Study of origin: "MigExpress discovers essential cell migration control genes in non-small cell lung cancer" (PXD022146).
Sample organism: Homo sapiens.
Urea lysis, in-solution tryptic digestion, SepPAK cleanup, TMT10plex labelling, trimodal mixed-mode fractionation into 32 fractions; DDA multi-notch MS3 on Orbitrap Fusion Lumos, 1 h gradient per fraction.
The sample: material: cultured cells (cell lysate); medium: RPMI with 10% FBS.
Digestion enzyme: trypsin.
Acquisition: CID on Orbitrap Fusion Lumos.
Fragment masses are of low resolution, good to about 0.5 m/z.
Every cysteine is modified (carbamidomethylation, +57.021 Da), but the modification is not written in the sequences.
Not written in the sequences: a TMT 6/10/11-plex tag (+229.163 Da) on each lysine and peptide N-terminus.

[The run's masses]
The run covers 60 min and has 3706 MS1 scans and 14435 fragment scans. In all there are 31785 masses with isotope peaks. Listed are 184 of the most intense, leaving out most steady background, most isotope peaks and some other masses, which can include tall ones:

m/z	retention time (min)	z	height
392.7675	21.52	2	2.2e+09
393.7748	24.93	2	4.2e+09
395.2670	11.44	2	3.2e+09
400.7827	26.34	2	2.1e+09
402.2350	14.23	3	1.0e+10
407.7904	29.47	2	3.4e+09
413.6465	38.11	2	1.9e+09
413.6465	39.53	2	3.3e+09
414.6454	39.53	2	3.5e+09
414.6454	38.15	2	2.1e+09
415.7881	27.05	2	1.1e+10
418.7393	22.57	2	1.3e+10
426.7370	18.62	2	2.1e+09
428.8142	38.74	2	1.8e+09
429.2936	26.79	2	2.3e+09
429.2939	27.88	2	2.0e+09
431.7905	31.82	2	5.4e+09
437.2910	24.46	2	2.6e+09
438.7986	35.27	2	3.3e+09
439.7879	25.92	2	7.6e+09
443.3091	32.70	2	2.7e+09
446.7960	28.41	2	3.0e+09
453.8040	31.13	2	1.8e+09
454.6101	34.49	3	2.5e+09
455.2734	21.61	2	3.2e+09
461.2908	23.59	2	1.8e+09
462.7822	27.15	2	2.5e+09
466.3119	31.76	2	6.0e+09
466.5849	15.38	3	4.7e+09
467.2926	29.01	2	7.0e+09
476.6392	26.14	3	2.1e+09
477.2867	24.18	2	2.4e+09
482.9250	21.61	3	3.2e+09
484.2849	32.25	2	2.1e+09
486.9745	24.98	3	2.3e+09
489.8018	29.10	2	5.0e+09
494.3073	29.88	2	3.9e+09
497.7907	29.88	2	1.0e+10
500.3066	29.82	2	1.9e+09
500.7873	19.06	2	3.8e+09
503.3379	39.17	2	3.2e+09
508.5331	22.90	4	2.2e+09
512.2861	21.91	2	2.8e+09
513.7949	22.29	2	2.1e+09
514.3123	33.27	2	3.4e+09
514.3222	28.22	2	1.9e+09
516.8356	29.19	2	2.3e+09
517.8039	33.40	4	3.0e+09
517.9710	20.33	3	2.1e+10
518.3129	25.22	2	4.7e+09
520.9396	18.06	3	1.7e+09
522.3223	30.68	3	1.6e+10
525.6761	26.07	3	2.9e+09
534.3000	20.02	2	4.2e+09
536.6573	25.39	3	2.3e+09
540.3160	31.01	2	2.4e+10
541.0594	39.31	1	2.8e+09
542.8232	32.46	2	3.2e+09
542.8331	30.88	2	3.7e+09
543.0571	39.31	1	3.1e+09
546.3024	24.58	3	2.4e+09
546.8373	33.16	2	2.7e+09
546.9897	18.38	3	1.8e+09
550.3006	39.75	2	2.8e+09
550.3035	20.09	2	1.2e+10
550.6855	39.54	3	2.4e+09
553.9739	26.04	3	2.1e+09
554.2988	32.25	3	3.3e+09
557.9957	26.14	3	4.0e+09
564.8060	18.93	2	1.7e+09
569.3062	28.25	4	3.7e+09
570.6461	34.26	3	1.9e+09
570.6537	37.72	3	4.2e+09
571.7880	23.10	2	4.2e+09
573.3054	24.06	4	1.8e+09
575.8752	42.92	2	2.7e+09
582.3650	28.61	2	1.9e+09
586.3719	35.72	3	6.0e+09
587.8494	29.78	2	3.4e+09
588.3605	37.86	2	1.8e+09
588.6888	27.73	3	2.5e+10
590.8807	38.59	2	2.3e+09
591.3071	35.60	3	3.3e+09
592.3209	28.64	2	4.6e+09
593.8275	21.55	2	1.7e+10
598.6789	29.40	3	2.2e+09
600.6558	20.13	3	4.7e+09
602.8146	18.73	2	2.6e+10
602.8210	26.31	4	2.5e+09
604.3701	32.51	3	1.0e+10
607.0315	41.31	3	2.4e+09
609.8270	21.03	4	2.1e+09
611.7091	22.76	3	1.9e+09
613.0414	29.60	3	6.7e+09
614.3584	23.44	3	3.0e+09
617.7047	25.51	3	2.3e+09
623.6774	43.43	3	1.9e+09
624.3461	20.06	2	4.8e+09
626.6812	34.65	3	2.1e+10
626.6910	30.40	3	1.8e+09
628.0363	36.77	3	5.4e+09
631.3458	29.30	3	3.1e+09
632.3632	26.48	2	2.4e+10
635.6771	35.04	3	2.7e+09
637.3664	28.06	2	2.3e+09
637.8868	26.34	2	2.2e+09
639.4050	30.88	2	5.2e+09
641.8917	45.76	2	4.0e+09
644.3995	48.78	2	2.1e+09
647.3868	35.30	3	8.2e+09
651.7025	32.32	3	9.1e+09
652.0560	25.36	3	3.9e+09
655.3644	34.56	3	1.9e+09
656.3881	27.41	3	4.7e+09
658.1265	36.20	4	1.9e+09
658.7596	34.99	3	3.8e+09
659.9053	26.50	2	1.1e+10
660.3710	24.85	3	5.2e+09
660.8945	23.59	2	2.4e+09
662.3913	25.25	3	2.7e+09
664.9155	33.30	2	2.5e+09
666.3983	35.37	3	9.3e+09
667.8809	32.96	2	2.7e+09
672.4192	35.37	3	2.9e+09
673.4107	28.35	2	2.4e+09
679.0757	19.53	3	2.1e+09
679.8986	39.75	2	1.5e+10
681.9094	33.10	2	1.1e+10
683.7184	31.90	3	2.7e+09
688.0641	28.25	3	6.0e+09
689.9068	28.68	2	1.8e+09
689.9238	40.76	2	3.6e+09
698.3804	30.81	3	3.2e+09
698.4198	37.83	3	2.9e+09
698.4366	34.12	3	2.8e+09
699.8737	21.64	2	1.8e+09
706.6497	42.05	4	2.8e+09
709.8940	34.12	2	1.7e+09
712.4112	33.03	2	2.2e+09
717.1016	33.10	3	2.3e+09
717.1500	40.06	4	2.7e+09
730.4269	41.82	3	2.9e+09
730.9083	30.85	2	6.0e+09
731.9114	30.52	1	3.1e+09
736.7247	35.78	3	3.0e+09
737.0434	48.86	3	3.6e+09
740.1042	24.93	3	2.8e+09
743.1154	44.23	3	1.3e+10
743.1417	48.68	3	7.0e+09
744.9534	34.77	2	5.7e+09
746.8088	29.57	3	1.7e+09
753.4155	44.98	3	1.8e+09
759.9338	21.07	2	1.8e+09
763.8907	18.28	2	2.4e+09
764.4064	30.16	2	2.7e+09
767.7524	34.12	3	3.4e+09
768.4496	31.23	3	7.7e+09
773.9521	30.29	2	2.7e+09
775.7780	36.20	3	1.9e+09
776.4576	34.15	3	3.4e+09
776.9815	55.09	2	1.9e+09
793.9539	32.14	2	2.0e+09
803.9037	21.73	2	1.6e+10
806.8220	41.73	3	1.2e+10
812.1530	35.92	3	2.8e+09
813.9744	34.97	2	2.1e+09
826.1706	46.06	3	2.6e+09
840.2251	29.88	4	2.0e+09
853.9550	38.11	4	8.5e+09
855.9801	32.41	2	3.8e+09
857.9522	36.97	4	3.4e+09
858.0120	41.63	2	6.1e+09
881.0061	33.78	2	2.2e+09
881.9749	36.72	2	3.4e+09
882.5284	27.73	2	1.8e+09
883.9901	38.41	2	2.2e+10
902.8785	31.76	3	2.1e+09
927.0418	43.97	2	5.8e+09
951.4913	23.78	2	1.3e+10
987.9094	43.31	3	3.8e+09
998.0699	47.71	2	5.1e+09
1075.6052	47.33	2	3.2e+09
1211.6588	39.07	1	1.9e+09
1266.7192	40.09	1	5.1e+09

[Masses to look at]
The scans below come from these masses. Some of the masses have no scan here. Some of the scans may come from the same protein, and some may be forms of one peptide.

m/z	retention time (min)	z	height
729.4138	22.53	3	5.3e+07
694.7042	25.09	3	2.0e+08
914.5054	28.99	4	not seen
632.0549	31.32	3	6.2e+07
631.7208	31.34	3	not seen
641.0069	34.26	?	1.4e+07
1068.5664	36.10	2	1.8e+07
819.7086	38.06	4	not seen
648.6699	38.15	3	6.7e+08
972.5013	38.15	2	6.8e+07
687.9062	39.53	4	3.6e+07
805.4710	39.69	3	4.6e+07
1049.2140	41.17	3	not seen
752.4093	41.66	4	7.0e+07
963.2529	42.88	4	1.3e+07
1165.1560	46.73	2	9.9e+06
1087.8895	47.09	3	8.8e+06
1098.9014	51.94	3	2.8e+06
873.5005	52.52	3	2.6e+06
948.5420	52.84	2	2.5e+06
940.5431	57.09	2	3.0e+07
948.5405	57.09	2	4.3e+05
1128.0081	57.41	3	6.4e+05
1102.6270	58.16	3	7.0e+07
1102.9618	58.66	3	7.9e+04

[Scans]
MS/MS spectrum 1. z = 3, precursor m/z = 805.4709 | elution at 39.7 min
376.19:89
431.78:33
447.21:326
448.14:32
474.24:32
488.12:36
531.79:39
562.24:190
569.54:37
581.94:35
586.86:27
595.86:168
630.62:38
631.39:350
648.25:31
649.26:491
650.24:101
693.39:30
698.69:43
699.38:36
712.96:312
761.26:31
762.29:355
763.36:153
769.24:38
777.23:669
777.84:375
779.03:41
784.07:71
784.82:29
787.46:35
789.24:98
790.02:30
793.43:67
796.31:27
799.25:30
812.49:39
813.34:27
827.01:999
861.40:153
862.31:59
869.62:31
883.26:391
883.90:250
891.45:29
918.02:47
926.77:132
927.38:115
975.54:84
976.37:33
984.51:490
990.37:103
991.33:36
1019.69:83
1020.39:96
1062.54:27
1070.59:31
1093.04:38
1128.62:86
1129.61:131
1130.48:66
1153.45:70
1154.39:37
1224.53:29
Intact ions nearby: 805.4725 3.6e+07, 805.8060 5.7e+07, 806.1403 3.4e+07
Peptide matches: {"FKQISQAYEVLSDAK": "secure"}
From: DnaJ homolog subfamily A member 1 (DNAJA1, P31689)
Peak identities: b10^2 827.01, y4 649.26, b13^2 984.51, b11^2 883.26, b9^2 777.84, y5 762.29, b7^2 631.39, y2 447.21, b8^2 712.96, y3 562.24, b6^2 595.86, y6 861.40, y5 M+1 763.36, b12^2 926.77, y7 990.37, y4 M+1 650.24, b14^2 1020.39, y1 376.19, b4 975.54, y14^2 1019.69, y8 1153.45, b5^2 531.79, y8 M+1 1154.39, y7 M+1 991.33, b4 M+1 976.37, y2 M+1 448.14, y9 1224.53, b5 1062.54

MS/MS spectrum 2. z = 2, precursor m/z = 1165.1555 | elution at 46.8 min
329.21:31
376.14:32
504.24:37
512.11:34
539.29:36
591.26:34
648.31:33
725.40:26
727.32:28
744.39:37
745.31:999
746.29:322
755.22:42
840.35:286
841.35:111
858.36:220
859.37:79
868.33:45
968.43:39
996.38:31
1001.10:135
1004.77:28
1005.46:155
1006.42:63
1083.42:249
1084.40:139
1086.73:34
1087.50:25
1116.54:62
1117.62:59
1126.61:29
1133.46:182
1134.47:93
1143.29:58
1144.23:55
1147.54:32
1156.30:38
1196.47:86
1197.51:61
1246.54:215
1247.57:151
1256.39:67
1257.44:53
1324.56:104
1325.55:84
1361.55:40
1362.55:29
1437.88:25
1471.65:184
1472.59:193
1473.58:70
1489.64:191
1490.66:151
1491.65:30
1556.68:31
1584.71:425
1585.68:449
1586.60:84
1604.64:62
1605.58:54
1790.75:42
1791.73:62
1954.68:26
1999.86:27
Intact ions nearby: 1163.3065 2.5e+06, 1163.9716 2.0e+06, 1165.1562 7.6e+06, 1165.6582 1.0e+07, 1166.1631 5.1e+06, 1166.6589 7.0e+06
Peptide matches: {"VPIWDQDIQFLPGSQK": "secure"}
From: WD repeat-containing protein 74 (WDR74, Q6RFH5)
Peak identities: y5 745.31, b11 M+1 1585.68, b11 1584.71, y5 M+1 746.29, b5 840.35, b7 1083.42, y6 858.36, y9 1246.54, y11-NH3 1472.59, y11 1489.64, b10 1471.65, y8 1133.46, y7 1005.46, y11 M+1 1490.66, y9 M+1 1247.57, b7 M+1 1084.40, y15^2 1001.10, b9 1324.56, y8 M+1 1134.47, b8 1196.47, b9 M+1 1325.55, y6 M+1 859.37, y11-NH3 M+1 1473.58, y7 M+1 1006.42, y12 1604.64, y8-NH3 1116.54, b8 M+1 1197.51, y12 M+1 1605.58, y13 1790.75, y10 1361.55, b6 968.43, y2 504.24, b3 539.29, y3 591.26, y4 648.31, y1 376.14, b1 329.21, a11 1556.68, y10 M+1 1362.55, y5-H2O 727.32, b4 725.40

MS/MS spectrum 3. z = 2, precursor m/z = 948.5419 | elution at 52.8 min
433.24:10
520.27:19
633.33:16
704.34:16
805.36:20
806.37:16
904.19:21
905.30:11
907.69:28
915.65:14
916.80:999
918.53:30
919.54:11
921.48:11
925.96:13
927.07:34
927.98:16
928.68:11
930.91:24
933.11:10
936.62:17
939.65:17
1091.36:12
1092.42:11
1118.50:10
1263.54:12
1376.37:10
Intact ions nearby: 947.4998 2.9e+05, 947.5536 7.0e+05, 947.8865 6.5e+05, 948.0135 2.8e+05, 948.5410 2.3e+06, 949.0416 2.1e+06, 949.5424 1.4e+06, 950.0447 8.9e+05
Peptide matches: {"QSM(ox)WSLLTALSGK": "probable"}
From: Condensin complex subunit 2 (NCAPH, Q15003)
Peak identities: y7 918.53, y6 805.36, y3 520.27, y5 704.34, y4 633.33, b9 1263.54, y7 M+1 919.54, y2 433.24

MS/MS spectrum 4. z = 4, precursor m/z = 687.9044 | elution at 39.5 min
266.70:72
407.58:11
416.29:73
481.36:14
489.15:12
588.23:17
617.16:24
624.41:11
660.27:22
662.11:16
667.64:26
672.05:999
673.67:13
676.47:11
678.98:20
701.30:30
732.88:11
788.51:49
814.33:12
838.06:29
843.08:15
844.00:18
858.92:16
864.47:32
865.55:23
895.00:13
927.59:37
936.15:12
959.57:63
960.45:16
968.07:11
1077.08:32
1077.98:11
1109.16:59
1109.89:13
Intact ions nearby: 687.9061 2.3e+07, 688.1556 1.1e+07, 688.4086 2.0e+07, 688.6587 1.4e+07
Peptide matches: {"GSDVIIM(ox)LVGNKTDLADKR": "secure"}
From: Ras-related protein Rab-6A (RAB6A, P20340) (or a close relative)
Peak identities: y5^2 416.29, y2^2 266.70, b17^2 1109.16, y10^2 788.51, y11^2 838.06

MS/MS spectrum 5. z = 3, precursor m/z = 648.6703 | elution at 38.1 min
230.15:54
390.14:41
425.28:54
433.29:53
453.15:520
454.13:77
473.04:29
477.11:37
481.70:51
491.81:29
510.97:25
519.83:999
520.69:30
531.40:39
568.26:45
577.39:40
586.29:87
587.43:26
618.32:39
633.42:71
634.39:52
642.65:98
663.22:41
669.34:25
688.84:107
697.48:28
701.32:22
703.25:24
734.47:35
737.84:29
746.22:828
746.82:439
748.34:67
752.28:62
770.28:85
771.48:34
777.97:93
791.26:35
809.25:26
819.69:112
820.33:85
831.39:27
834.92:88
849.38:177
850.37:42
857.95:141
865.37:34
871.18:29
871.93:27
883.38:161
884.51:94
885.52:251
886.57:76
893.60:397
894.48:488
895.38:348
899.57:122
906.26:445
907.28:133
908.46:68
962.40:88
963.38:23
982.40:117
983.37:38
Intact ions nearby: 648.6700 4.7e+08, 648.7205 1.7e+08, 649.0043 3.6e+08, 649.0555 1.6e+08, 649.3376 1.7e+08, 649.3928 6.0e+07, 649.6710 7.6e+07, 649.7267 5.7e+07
Peptide matches: {"CSWQDLKDFMR": "secure"}
From: Serine/arginine-rich splicing factor 6 (SRSF6, Q13247)
Peak identities: y6^2 519.83, b8^2 746.22, y3 453.15, b5 906.26, b10^2 885.52, b5 M+1 907.28, b9^2 819.69, b7^2 688.84, parent-H2O^3 642.65, y10^2 777.97, y3 M+1 454.13, y4 568.26, b3 663.22, b1 390.14, y7^2 577.39, b2 477.11, y9^2 734.47, b4 791.26

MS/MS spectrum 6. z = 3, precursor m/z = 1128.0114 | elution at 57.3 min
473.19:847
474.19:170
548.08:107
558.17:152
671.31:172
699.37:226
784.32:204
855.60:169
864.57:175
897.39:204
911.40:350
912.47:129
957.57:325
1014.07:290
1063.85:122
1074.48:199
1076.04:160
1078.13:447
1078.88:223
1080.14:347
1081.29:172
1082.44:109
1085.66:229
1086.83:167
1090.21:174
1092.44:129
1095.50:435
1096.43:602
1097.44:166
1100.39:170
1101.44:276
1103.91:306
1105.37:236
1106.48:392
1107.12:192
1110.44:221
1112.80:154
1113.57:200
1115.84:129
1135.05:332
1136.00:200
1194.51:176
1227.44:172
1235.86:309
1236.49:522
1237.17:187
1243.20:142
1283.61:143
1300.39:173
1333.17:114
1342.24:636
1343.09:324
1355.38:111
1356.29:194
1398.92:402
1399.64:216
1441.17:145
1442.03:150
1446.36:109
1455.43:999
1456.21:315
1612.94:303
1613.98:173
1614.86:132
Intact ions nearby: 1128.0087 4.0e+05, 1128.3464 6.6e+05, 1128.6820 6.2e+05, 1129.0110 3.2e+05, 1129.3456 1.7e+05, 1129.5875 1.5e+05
Peptide matches: {"ATVGILITTIASKGELQNW(ox)PDLLPK": "favoured"}
From: Transportin-1 (TNPO1, Q92973), if the peptide is right
Peak identities: b23^2 1455.43, y2 473.19, b21^2 1342.24, b19^2 1236.49, b17^2 1078.13, b22^2 1398.92, y6 911.40, b18^2 1135.05, b15^2 957.57, b16^2 1014.07, y15^2 1085.66, y4 699.37, b6 784.32, b7 897.39, y7 1113.57, y20^2 1356.29, b13^2 864.57, b5 671.31, y8 or b19-H2O^2 1227.44, y2 M+1 474.19, b13-H2O^2 855.60, b4 558.17, y22^2 1441.17, b11 1283.61, y18^2 1243.20, y6 M+1 912.47, b21-H2O^2 1333.17, b23-H2O^2 1446.36

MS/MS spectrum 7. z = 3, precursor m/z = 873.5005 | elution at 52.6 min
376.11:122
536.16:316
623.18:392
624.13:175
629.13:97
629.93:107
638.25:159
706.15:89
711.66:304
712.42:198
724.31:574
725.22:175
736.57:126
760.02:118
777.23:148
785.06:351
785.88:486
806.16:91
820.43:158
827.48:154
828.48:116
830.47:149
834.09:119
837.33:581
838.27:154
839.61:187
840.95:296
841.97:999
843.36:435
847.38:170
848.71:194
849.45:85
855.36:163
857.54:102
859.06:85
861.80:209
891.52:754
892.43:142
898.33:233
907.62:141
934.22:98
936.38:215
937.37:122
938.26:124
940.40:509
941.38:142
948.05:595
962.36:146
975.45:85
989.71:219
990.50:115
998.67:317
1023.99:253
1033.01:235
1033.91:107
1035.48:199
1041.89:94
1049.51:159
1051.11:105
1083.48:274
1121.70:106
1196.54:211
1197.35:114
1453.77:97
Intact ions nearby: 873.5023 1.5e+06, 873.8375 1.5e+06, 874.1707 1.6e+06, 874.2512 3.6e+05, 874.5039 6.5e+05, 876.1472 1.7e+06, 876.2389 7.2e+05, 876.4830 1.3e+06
Peptide matches: {"NQEILIPTHFFIVLTSCK": "secure"}
From: Ectonucleotide pyrophosphatase/phosphodiesterase family member 1 (ENPP1, P22413)
Peak identities: b12^2 841.97, b13^2 891.52, b14^2 948.05, y5 837.33, y4 724.31, b6 940.40, b11^2 785.88, y3 623.18, b15^2 998.67, y2 536.16, b10^2 711.66, b16-H2O^2 1033.01, y6 936.38, y8 1196.54, y4 M+1 725.22, y3 M+1 624.13, y7 1049.51, b9^2 638.25, b5 827.48, y5 M+1 838.27, b6 M+1 941.38, y1 376.11, y6 M+1 937.37, y8 M+1 1197.35, b16^2 1041.89

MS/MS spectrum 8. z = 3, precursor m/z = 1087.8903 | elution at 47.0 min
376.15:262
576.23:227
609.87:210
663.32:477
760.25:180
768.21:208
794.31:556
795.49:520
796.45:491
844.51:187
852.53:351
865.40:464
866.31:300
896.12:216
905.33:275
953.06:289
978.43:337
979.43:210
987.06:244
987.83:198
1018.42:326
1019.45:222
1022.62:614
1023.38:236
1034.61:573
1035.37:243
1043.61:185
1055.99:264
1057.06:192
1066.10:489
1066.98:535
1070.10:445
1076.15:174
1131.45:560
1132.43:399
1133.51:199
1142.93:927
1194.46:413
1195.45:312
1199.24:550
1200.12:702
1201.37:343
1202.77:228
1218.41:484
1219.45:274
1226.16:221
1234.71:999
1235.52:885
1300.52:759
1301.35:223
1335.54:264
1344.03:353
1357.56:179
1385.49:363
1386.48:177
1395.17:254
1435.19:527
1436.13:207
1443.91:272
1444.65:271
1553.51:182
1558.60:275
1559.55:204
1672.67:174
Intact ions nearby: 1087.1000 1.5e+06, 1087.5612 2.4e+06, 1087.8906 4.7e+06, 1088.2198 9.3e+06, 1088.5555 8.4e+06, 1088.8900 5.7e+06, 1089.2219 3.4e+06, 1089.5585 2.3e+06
Peptide matches: {"NFNYHILSPCDLSNYTDLAMSTVK": "secure"}
From: Cleavage and polyadenylation specificity factor subunit 3 (CPSF3, Q9UKF6)
Peak identities: b19^2 1234.71, b17^2 1142.93, b20^2 1300.52, y16^2 1022.62, b15^2 1034.61, b7 1131.45, y5 794.31, b18^2 1199.24, y17^2 1066.10, b8 1218.41, y4 663.32, y6 865.40, y9 1194.46, b7 M+1 1132.43, b21^2 1344.03, b12^2 852.53, y7 978.43, b6 1018.42, y9 M+1 1195.45, y6 M+1 866.31, b14^2 953.06, y12 1558.60, b5 905.33, b8 M+1 1219.45, b23^2 1443.91, y1 376.15, y3 576.23, b6 M+1 1019.45, b13^2 896.12, b8^2 609.87, y7 M+1 979.43, b4 768.21, y12 M+1 1559.55, y10 1357.56

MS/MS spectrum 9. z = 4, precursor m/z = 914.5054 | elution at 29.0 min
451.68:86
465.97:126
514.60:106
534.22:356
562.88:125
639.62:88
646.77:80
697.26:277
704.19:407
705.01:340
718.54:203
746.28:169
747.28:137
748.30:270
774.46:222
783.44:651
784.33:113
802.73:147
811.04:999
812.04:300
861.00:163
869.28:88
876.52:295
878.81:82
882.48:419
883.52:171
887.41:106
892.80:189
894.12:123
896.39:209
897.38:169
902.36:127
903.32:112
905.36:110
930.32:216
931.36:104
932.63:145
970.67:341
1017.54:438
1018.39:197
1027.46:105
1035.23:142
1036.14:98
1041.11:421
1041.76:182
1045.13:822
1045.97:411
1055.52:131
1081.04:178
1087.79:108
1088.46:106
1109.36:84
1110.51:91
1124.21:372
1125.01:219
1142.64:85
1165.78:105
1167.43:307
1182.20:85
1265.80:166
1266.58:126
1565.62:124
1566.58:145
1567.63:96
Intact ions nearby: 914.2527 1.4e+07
Peptide matches: {"TARPFGAPPPADSAPQQNGQP(ox)LRPLVPDASK": "uncertain", "TARPFGAPPPADSAP(ox)QQNGQPLRPLVPDASK": "outside chance", "TARPFGAPPPADSAPQQNGQPLRP(ox)LVPDASK": "outside chance"}
From: PDZ and LIM domain protein 7 (PDLIM7, Q9NR12), if the peptide is right
Peak identities for the leading candidate: b19^2 or y17^2 1045.13, b14^2 or y12^2 783.44, b28^3 1041.11, b12^2 704.19, y19^2 or b9 1124.21, y3 534.22, b26^3 970.67, b7 930.32, y18^2 1081.04, y5 746.28, y8 1055.52, a7 902.36, b7^2 465.97, b9^2 562.88, b14 or y12 1565.62, b8 1027.46, b7 M+1 931.36, y20^2 1182.20, b20^2 1109.36, b11^2 646.77

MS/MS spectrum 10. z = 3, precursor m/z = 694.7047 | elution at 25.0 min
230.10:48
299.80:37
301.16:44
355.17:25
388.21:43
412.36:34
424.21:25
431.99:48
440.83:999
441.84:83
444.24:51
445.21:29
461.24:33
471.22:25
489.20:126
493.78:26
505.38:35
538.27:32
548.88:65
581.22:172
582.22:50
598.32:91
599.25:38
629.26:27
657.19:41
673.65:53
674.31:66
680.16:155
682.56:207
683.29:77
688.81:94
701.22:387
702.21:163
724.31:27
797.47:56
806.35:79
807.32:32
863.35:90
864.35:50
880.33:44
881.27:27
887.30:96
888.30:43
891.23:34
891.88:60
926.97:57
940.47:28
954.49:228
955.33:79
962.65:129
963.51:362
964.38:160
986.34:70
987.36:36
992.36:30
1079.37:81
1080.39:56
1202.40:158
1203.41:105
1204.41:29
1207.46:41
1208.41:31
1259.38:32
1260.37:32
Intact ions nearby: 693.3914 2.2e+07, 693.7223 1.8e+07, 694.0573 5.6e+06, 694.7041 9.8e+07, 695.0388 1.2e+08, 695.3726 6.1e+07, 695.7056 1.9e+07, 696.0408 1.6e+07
Peptide matches: {"ASTPDWVSEGPQPGLRR": "secure"}
From: Mitotic interactor and substrate of PLK1 (MISP, Q8IVT2)
Peak identities: y8^2 440.83, b5 701.22, b16^2 954.49, y12-H2O^2 or y12-NH3^2 682.56, y5-NH3 581.22, b5 M+1 702.21, b9 1202.40, b3 489.20, b9 M+1 1203.41, b6 887.30, parent-H2O^3 688.81, y5 or y11^2 598.32, y8-NH3 863.35, y10-NH3 1079.37, y7-NH3 806.35, b7 986.34, y10^2 548.88, y10-NH3 M+1 1080.39, y14^2 797.47, y3 444.24, y5-NH3 M+1 582.22, y8-NH3 M+1 864.35, b1 301.16, y8 880.33, b6 M+1 888.30, b2 388.21, b7 M+1 987.36, y9^2 505.38, y16^2 891.23, y7-NH3 M+1 807.32, y9-NH3 992.36, y8 M+1 881.27, b3-H2O 471.22

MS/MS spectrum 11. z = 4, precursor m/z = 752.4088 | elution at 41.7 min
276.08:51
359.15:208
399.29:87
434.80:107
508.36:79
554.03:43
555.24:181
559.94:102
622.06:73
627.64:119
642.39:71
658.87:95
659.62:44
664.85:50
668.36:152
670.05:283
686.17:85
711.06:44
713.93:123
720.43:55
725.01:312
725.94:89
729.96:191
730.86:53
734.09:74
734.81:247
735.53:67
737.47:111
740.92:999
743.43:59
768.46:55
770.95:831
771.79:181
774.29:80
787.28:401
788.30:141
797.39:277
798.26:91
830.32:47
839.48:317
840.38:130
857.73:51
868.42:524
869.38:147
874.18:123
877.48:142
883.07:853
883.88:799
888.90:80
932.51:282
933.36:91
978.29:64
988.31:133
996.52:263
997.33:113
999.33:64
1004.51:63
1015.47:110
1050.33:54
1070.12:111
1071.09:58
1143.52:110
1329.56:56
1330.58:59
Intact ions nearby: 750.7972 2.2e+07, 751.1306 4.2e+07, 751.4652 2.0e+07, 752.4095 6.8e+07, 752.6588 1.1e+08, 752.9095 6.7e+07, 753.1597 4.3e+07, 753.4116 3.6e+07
Peptide matches: {"LLVLEAFQVSHPCRQPDTPTELRA": "secure"}
From: Maleylacetoacetate isomerase (GSTZ1, O43708)
Peak identities: b17^3 740.92, y15^2 883.07, y13^2 770.95, b6 868.42, y7 787.28, y14^2 839.48, b15^3 670.05, y16^2 932.51, b5 797.39, y17^2 996.52, y3 359.15, b3 555.24, b4 668.36, b6 M+1 869.38, y7 M+1 788.30, y18^3 or y12-NH3^2 713.93, y18^2 1070.12, y19^3 737.47, b7 1015.47, b8 1143.52, b6^2 434.80, y14^3 559.94, b5 M+1 798.26, b5^2 399.29, y6 686.17, y11^2 642.39, y9 999.33, b15^2 1004.51, b10 1329.56, y14-H2O^2 830.32

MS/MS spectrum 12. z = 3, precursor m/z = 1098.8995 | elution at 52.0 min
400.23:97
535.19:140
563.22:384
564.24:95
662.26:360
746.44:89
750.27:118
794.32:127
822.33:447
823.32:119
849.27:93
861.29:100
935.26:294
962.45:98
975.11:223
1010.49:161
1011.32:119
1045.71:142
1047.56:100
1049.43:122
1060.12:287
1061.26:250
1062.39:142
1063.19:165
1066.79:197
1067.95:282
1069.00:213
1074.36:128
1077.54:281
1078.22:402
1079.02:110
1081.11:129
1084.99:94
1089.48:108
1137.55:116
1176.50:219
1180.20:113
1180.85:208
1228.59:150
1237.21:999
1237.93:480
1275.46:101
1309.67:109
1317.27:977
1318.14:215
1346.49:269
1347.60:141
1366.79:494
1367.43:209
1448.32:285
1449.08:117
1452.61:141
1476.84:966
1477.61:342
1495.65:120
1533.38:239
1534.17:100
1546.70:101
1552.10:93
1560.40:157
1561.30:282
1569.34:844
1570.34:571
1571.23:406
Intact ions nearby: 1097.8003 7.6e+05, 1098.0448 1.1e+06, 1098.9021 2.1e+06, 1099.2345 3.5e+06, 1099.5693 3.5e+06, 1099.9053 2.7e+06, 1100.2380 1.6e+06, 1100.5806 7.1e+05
Peptide matches: {"LGYVCPQEVAPM(ox)LQQFIRPWCTSLR": "uncertain", "LGYVCPQEVAPMLQQFIRPW(ox)CTSLR": "uncertain"}
From: Transportin-1 (TNPO1, Q92973) (or a close relative)
Peak identities for the leading candidate: y20^2 or b19^2 1237.21, y21^2 1317.27, y24^2 1476.84, y22^2 1366.79, y6 or b5 822.33, b3 563.22, b4 662.26, y17^2 1060.12, y23^2 1448.32, b10 1346.49, y15^2 975.11, b8 1176.50, y16^2 1010.49, b10 M+1 1347.60, a3 535.19, a5 794.32, y18^3 750.27, b9 1275.46, b7 1047.56, b2 400.23, b3 M+1 564.24

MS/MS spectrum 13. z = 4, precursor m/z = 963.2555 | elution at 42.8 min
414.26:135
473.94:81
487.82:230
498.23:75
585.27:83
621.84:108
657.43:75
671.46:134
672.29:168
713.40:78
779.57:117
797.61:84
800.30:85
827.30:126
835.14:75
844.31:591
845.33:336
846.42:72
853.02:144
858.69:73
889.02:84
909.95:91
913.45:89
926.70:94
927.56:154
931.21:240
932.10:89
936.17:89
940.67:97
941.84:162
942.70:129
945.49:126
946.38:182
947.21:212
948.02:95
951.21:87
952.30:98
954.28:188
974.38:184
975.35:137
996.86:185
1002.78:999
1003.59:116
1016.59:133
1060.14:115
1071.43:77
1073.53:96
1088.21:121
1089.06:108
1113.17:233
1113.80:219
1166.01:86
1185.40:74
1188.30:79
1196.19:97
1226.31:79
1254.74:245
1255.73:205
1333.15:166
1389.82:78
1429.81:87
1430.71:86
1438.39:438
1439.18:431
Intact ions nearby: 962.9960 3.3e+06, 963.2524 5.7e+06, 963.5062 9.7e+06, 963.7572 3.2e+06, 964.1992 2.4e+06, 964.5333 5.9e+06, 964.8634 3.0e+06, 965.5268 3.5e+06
Peptide matches: {"AHFQNFPNGVTDFIKSECLNNIGDSSPLIR at M+1": "probable"}
From: Transportin-1 (TNPO1, Q92973)
Peak identities: b22^3 1002.78, y8 844.31, y24^2 1438.39, y8 M+1 845.33, y20^2 1254.74, b6^2 487.82, b6 974.38, a6 946.38, y6 672.29, y22^2 or b19^2 1333.15, b13^2 853.02, b6 M+1 975.35, b5^2 414.26, b10^2 671.46, y16^2 1016.59, b5 827.30, b15^2 1088.21, b12^2 779.57, b9^2 621.84, b17^2 1196.19, y17^2 1073.53, y22^3 or b19^3 889.02, y5 or b3 585.27, b4 713.40, y4 498.23

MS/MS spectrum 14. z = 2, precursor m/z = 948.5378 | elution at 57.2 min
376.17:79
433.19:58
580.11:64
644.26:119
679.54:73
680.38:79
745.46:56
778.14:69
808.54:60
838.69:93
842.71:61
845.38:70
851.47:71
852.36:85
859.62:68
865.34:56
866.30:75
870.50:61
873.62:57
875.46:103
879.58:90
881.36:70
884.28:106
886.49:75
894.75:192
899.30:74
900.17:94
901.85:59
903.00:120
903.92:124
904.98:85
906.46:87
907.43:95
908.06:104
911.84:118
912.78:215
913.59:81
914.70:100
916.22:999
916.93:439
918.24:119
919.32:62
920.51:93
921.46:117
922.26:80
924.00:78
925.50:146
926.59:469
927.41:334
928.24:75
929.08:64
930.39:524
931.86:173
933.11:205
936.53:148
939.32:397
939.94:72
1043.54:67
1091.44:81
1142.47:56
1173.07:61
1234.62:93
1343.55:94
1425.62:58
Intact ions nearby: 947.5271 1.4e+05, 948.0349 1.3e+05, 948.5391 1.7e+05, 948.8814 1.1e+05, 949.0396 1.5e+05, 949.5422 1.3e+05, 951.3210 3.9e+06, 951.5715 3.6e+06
Peptide matches: {"QSM(ox)WSLLTALSGK": "uncertain"}
From: Condensin complex subunit 2 (NCAPH, Q15003), if the peptide is right
Peak identities: parent-H2O^2 939.32, b7 1091.44, y1 376.17, y2 433.19, b5 865.34

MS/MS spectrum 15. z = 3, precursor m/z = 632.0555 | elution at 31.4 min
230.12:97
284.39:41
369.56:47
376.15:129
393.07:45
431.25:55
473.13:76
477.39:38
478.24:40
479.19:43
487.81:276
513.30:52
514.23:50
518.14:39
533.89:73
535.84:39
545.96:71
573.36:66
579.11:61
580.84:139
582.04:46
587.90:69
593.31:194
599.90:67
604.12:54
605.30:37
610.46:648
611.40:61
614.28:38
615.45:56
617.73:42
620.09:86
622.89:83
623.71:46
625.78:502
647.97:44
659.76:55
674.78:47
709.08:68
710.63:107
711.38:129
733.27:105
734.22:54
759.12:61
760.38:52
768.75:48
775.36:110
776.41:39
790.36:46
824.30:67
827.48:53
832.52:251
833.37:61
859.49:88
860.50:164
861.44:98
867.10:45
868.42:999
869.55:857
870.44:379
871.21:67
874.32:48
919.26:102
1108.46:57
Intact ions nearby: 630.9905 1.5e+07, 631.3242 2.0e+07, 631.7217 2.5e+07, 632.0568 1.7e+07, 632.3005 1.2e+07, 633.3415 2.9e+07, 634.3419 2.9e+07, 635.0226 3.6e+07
Peptide matches: {"NEFLGELQKK at M+1": "secure"}
From: Septin-6 (SEPTIN6, Q14141) (or a close relative)
Peak identities: parent-H2O^3 625.78, y4^2 487.81, b8^2 or y6^2 580.84, y8^2 711.38, y1 376.15, y9^2 775.36, b4 733.27, b6 919.26, y3 861.44, b3 620.09, b2 473.13, b4 M+1 734.22, b5 790.36

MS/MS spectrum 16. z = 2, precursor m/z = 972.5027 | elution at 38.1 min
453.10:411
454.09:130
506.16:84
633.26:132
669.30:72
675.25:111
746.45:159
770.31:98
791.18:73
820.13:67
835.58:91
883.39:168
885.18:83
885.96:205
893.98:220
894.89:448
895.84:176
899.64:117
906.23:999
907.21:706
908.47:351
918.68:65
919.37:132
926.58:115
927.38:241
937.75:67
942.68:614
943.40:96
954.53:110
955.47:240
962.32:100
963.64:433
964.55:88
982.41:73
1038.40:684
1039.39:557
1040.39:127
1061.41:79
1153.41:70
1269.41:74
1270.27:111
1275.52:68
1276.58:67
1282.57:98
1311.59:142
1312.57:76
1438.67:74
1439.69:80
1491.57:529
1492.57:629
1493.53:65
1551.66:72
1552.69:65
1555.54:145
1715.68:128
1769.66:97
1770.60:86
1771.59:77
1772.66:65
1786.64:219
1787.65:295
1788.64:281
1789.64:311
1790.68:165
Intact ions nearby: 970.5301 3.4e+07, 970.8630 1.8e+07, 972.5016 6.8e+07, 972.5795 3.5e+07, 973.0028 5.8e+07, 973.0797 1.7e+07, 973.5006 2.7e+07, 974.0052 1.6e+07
The same neutral mass as scan 5, at another charge and at about the same time. Recurring here: that scan's b4, b5, b8^2 and y3.
Peptide matches: {"CSWQDLKDFMR": "probable"}
From: Serine/arginine-rich splicing factor 6 (SRSF6, Q13247)
Peak identities: b5 906.23, b5 M+1 907.21, y6 1038.40, y6 M+1 1039.39, b8 1491.57, parent-H2O^2 963.64, y3 453.10, b8^2 746.45, y3 M+1 454.09, b10 1769.66, b10 M+1 1770.60, b4 791.18, y7 1153.41

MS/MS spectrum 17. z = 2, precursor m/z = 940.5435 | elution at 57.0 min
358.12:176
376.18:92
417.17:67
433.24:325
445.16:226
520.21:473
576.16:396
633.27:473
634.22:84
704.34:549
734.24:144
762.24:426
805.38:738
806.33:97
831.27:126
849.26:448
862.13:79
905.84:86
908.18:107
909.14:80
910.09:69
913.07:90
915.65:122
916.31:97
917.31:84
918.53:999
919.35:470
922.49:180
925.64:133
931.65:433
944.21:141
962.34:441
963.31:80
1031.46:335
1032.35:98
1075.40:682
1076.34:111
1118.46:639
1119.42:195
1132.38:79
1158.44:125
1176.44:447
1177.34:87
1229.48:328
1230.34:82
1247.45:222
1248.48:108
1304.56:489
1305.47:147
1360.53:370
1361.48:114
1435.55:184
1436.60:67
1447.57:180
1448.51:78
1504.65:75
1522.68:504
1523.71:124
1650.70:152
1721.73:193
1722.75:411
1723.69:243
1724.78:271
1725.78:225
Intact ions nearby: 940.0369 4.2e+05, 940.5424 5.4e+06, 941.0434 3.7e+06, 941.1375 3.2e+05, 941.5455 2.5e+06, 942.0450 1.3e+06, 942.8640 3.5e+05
Compared with scan 3, this peptide measures about 16.00 Da lighter. The peaks in common include scan 3's y2, y3, y4, y5, y6 and y7. Moved by the same mass: scan 3's b9 to 1247.45.
Peptide matches: {"QSMWSLLTALSGK": "secure"}
From: Condensin complex subunit 2 (NCAPH, Q15003)
Peak identities: y7 918.53, y6 805.38, b7 1075.40, y9 1118.46, y5 704.34, y12 1522.68, y10 1304.56, y3 520.21, y4 633.27, y7 M+1 919.35, b5 849.26, b8 1176.44, b6 962.34, parent-H2O^2 931.65, b4 762.24, b3 576.16, b10 1360.53, y8 1031.46, b9-H2O 1229.48, y2 433.24, b2 445.16, b9 1247.45, y9 M+1 1119.42, y11 1435.55, b11 1447.57, b1 358.12, y10 M+1 1305.47, a4 734.24, b5-H2O 831.27, b8-H2O 1158.44, y12 M+1 1523.71, b10 M+1 1361.48, b7 M+1 1076.34, b9 M+1 1248.48, y8 M+1 1032.35, y6 M+1 806.33, y1 376.18, b8 M+1 1177.34, y4 M+1 634.22, b9-H2O M+1 1230.34, b6 M+1 963.31, b11 M+1 1448.51, a2 417.17, y11 M+1 1436.60

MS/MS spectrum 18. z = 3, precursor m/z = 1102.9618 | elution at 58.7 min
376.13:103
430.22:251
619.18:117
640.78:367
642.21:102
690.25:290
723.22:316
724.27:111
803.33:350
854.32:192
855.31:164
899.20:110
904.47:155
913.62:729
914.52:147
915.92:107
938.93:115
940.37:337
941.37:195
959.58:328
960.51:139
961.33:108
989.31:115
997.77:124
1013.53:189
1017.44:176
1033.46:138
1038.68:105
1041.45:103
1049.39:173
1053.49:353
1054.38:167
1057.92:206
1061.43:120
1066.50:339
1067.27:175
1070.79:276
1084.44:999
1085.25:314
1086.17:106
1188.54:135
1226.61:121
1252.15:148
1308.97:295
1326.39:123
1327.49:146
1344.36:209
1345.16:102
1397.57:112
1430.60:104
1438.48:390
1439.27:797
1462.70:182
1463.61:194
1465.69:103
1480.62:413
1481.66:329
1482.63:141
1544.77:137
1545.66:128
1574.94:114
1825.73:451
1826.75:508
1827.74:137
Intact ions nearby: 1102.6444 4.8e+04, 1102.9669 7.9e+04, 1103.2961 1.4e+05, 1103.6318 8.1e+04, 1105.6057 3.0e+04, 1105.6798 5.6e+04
Peptide matches: {"SLPPVMAQNLSIPLAFACLLHLANEK at M+1": "secure"}
From: Condensin complex subunit 2 (NCAPH, Q15003)
Peak identities: y24^2 1439.27, y14^2 913.62, y14 M+1 1826.75, y14 1825.73, b12 1480.62, b10^2 640.78, y7 or b8 1053.49, y5 803.33, y6 940.37, b12 M+1 1481.66, y24^3 959.58, b5 723.22, b22^2 1308.97, y4 690.25, b18^2 1070.79, b2 430.22, b23^2 1344.36, y6 M+1 941.37, b12-NH3 1463.61, b6 854.32, y16^2 1013.53, b12-H2O 1462.70, y14-H2O^2 904.47, b21^2 1252.15, y11 1544.77, y11 M+1 1545.66, y20^2 1226.61, y3 619.18, y10 1397.57, b5 M+1 724.27, y1 376.13, b25^2 1465.69

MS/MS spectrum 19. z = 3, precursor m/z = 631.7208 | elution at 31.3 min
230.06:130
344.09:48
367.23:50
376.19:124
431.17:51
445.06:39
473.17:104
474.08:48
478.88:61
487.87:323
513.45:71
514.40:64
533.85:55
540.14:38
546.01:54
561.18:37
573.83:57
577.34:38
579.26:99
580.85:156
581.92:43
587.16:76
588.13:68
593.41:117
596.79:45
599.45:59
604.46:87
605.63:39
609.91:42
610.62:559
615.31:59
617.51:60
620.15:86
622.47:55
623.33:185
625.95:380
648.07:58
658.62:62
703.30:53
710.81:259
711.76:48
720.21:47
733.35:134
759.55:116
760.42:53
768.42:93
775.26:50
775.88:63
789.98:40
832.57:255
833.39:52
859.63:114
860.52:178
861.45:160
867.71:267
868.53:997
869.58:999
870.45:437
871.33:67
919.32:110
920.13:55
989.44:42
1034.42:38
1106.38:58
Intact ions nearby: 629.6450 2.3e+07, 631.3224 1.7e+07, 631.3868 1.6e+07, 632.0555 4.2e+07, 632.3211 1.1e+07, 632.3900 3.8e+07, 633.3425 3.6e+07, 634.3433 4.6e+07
Peptide matches: {"NEFLGELQKK": "secure"}
From: Septin-6 (SEPTIN6, Q14141) (or a close relative)
Peak identities: parent-H2O^3 625.95, y4^2 487.87, y8^2 710.81, y3 861.45, y6^2 or b8^2 580.85, y2 or b4 733.35, y1 376.19, b9^2 759.55, b6 919.32, b2 473.17, b3 620.15, b6 M+1 920.13, y3^2 431.17, y9^2 775.26, b1 344.09, a2 445.06

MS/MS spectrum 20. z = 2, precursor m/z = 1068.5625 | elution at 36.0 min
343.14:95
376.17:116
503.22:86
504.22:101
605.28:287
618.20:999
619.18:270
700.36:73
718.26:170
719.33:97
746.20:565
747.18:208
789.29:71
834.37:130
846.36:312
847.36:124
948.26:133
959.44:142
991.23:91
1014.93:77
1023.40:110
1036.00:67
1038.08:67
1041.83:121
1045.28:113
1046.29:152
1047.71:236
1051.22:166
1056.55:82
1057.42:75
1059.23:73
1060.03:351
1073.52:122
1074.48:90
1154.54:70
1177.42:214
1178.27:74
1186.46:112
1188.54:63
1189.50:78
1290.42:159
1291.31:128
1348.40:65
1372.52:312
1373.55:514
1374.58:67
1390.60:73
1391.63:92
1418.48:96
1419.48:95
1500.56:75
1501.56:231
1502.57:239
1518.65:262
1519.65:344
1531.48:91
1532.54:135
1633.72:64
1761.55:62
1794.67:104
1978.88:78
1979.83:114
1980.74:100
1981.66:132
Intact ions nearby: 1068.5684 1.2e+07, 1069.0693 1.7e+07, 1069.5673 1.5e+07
Peptide matches: {"ICDQW(ox)DNLGALTQK": "probable"}
From: Alpha-actinin-1 (ACTN1, P12814)
Peak identities: b3 618.20, b4 746.20, y10-NH3 1373.55, y6 846.36, y3 605.28, b3 M+1 619.18, y11 1518.65, y11-NH3 M+1 1502.57, y11-NH3 1501.56, b7 1177.42, b4 M+1 747.18, y4 or a4 718.26, b8 1290.42, b6-NH3 1046.29, y7 959.44, b5 948.26, b8 M+1 1291.31, y6 M+1 847.36, y8 1073.52, y1 376.17, b6-H2O 1045.28, y2 504.22, b10 1418.48, b1 343.14, b10 M+1 1419.48, b11 1531.48, y8 M+1 1074.48, b2 503.22, y8-NH3 1056.55, y11-H2O 1500.56, b7 M+1 1178.27, y4-H2O 700.36, y10 1390.60, y5 789.29, y10-NH3 M+1 1374.58, y12 1633.72, y9 1188.54

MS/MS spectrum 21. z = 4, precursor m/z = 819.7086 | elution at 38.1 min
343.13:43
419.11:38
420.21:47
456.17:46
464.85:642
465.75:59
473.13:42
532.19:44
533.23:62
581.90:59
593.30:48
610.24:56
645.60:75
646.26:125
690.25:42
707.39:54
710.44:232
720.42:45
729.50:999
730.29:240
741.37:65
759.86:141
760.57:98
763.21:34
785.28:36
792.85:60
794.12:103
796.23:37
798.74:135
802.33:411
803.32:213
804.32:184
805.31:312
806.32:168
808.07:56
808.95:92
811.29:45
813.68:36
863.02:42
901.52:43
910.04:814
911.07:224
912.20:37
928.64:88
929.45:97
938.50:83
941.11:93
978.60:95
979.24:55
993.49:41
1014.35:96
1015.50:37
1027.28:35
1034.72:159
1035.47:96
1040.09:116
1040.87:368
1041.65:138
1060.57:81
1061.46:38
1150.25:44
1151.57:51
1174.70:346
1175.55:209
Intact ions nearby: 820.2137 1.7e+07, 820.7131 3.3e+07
Peptide matches: {"LIYADKQEVQGDGPFLDGINVTIRR": "secure"}
From: Ubiquitin-protein ligase E3C (UBE3C, Q15386)
Peak identities: y13^2 729.50, b12^2 910.04, y8^2 464.85, b17^2 1174.70, b5 805.31, b8^2 710.44, b5 M+1 806.32, b24^3 1034.72, b9^2 759.86, b7^2 646.26, y17^2 or b13-H2O^2 929.45, y23^3 941.11, y8 928.64, b13^2 938.50, b15^2 1060.57, b6^2 581.90, b1 343.13, y18^2 993.49

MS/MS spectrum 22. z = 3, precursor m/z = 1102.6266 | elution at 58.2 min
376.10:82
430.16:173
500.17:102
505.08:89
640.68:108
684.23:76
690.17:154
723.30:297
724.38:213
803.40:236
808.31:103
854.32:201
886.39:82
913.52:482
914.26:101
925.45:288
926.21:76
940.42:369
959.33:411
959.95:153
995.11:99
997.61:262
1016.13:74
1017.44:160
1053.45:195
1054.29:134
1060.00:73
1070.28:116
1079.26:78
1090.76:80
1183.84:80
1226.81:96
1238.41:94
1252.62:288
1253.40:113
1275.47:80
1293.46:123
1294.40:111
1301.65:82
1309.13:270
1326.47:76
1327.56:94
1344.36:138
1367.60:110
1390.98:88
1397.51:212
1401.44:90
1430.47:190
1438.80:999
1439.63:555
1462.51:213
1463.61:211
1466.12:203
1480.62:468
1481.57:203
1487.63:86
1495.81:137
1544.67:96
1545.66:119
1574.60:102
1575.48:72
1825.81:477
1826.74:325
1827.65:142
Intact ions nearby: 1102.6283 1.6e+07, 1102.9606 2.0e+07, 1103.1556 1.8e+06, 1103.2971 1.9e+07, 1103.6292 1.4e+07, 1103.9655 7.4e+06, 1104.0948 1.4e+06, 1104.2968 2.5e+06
Peptide matches: {"SLPPVMAQNLSIPLAFACLLHLANEK": "secure"}
From: Condensin complex subunit 2 (NCAPH, Q15003)
Peak identities: y24^2 1438.80, y14^2 913.52, y14 1825.81, b12 1480.62, y24^3 959.33, y6 940.42, y14 M+1 1826.74, b5 723.30, b7 925.45, a10 or b21^2 1252.62, b22^2 1309.13, y5 803.40, y10 1397.51, b25^2 1466.12, b12 M+1 1481.57, b6 854.32, y7 or b8 1053.45, b2 430.16, y4 690.17, b23^2 1344.36, y25^2 1495.81, y17^2 or b18^2 1070.28, b11 1367.60, y12^2 808.31, y11 1544.67, y20^2 1226.81, b24^2 1401.44, y2 505.08, y1 376.10, b20^2 1183.84, b11^2 684.23, y9 1326.47

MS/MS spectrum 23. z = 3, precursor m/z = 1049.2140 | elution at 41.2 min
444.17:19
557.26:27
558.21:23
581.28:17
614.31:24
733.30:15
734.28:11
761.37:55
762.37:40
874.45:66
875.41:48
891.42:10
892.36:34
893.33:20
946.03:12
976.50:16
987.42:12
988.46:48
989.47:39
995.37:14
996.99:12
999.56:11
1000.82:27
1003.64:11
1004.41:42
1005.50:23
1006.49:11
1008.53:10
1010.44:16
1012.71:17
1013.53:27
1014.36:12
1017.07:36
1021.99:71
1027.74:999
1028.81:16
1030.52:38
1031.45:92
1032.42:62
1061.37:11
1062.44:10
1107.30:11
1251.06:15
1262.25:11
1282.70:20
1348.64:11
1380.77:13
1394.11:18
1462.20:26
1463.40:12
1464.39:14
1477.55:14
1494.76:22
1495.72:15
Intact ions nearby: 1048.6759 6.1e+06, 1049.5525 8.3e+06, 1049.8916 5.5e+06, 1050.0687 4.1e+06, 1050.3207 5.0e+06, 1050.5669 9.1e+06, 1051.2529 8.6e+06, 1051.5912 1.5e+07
Peptide matches: {"QAEVQM(ox)YVCNKEEYGFLPVPLR at M+1": "outside chance", "QAEVQM(ox)YVCN(deam)KEEYGFLPVPLR": "outside chance"}
From: Procollagen galactosyltransferase 1 (COLGALT1, Q8NBJ5), if the peptide is right
Peak identities for the leading candidate: no assignments

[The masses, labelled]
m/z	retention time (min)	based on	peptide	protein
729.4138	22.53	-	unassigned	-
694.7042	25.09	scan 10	ASTPDWVSEGPQPGLRR	MISP
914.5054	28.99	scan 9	TARPFGAPPPADSAPQQNGQP(ox)LRPLVPDASK (only a guess)	PDLIM7, if the peptide is right
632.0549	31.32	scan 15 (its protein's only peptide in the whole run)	NEFLGELQKK at M+1	SEPTIN6 (or a close relative) (rests on one peptide)
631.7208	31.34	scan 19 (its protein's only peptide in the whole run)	NEFLGELQKK	SEPTIN6 (or a close relative) (rests on one peptide)
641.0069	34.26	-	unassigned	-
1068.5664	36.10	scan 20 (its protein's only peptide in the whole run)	ICDQW(ox)DNLGALTQK	ACTN1 (rests on one peptide)
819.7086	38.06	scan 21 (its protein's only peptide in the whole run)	LIYADKQEVQGDGPFLDGINVTIRR	UBE3C (rests on one peptide)
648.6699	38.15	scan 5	CSWQDLKDFMR	SRSF6
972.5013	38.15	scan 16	CSWQDLKDFMR	SRSF6
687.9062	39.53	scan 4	GSDVIIM(ox)LVGNKTDLADKR	RAB6A (or a close relative)
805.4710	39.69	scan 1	FKQISQAYEVLSDAK	DNAJA1
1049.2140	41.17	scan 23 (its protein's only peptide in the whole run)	QAEVQM(ox)YVCNKEEYGFLPVPLR at M+1 (only a guess)	COLGALT1, if the peptide is right (rests on one peptide)
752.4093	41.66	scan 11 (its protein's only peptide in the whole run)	LLVLEAFQVSHPCRQPDTPTELRA	GSTZ1 (rests on one peptide)
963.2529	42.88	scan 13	AHFQNFPNGVTDFIKSECLNNIGDSSPLIR at M+1	TNPO1
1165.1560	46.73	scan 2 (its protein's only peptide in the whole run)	VPIWDQDIQFLPGSQK	WDR74 (rests on one peptide)
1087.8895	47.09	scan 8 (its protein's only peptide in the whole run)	NFNYHILSPCDLSNYTDLAMSTVK	CPSF3 (rests on one peptide)
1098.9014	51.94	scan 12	LGYVCPQEVAPM(ox)LQQFIRPWCTSLR (site uncertain)	TNPO1 (or a close relative)
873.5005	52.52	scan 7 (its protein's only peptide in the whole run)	NQEILIPTHFFIVLTSCK	ENPP1 (rests on one peptide)
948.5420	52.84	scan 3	QSM(ox)WSLLTALSGK	NCAPH
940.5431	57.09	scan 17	QSMWSLLTALSGK	NCAPH
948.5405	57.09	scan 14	QSM(ox)WSLLTALSGK (uncertain)	NCAPH, if the peptide is right
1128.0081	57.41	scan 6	ATVGILITTIASKGELQNW(ox)PDLLPK (uncertain)	TNPO1, if the peptide is right
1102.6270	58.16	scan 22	SLPPVMAQNLSIPLAFACLLHLANEK	NCAPH
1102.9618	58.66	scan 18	SLPPVMAQNLSIPLAFACLLHLANEK at M+1	NCAPH

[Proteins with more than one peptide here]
- Scans 3, 17, 18 and 22: 2 peptides of Condensin complex subunit 2 (NCAPH, Q15003). These scans cover residues 649-661 and 697-722 of its 741 residues. Scan 14 may belong here too.
- Scans 12 and 13: 2 peptides of Transportin-1 (TNPO1, Q92973). These scans cover residues 86-115 and 786-810 of its 898 residues. 1 of the peptides could also come from a close relative. Scan 6 may belong here too.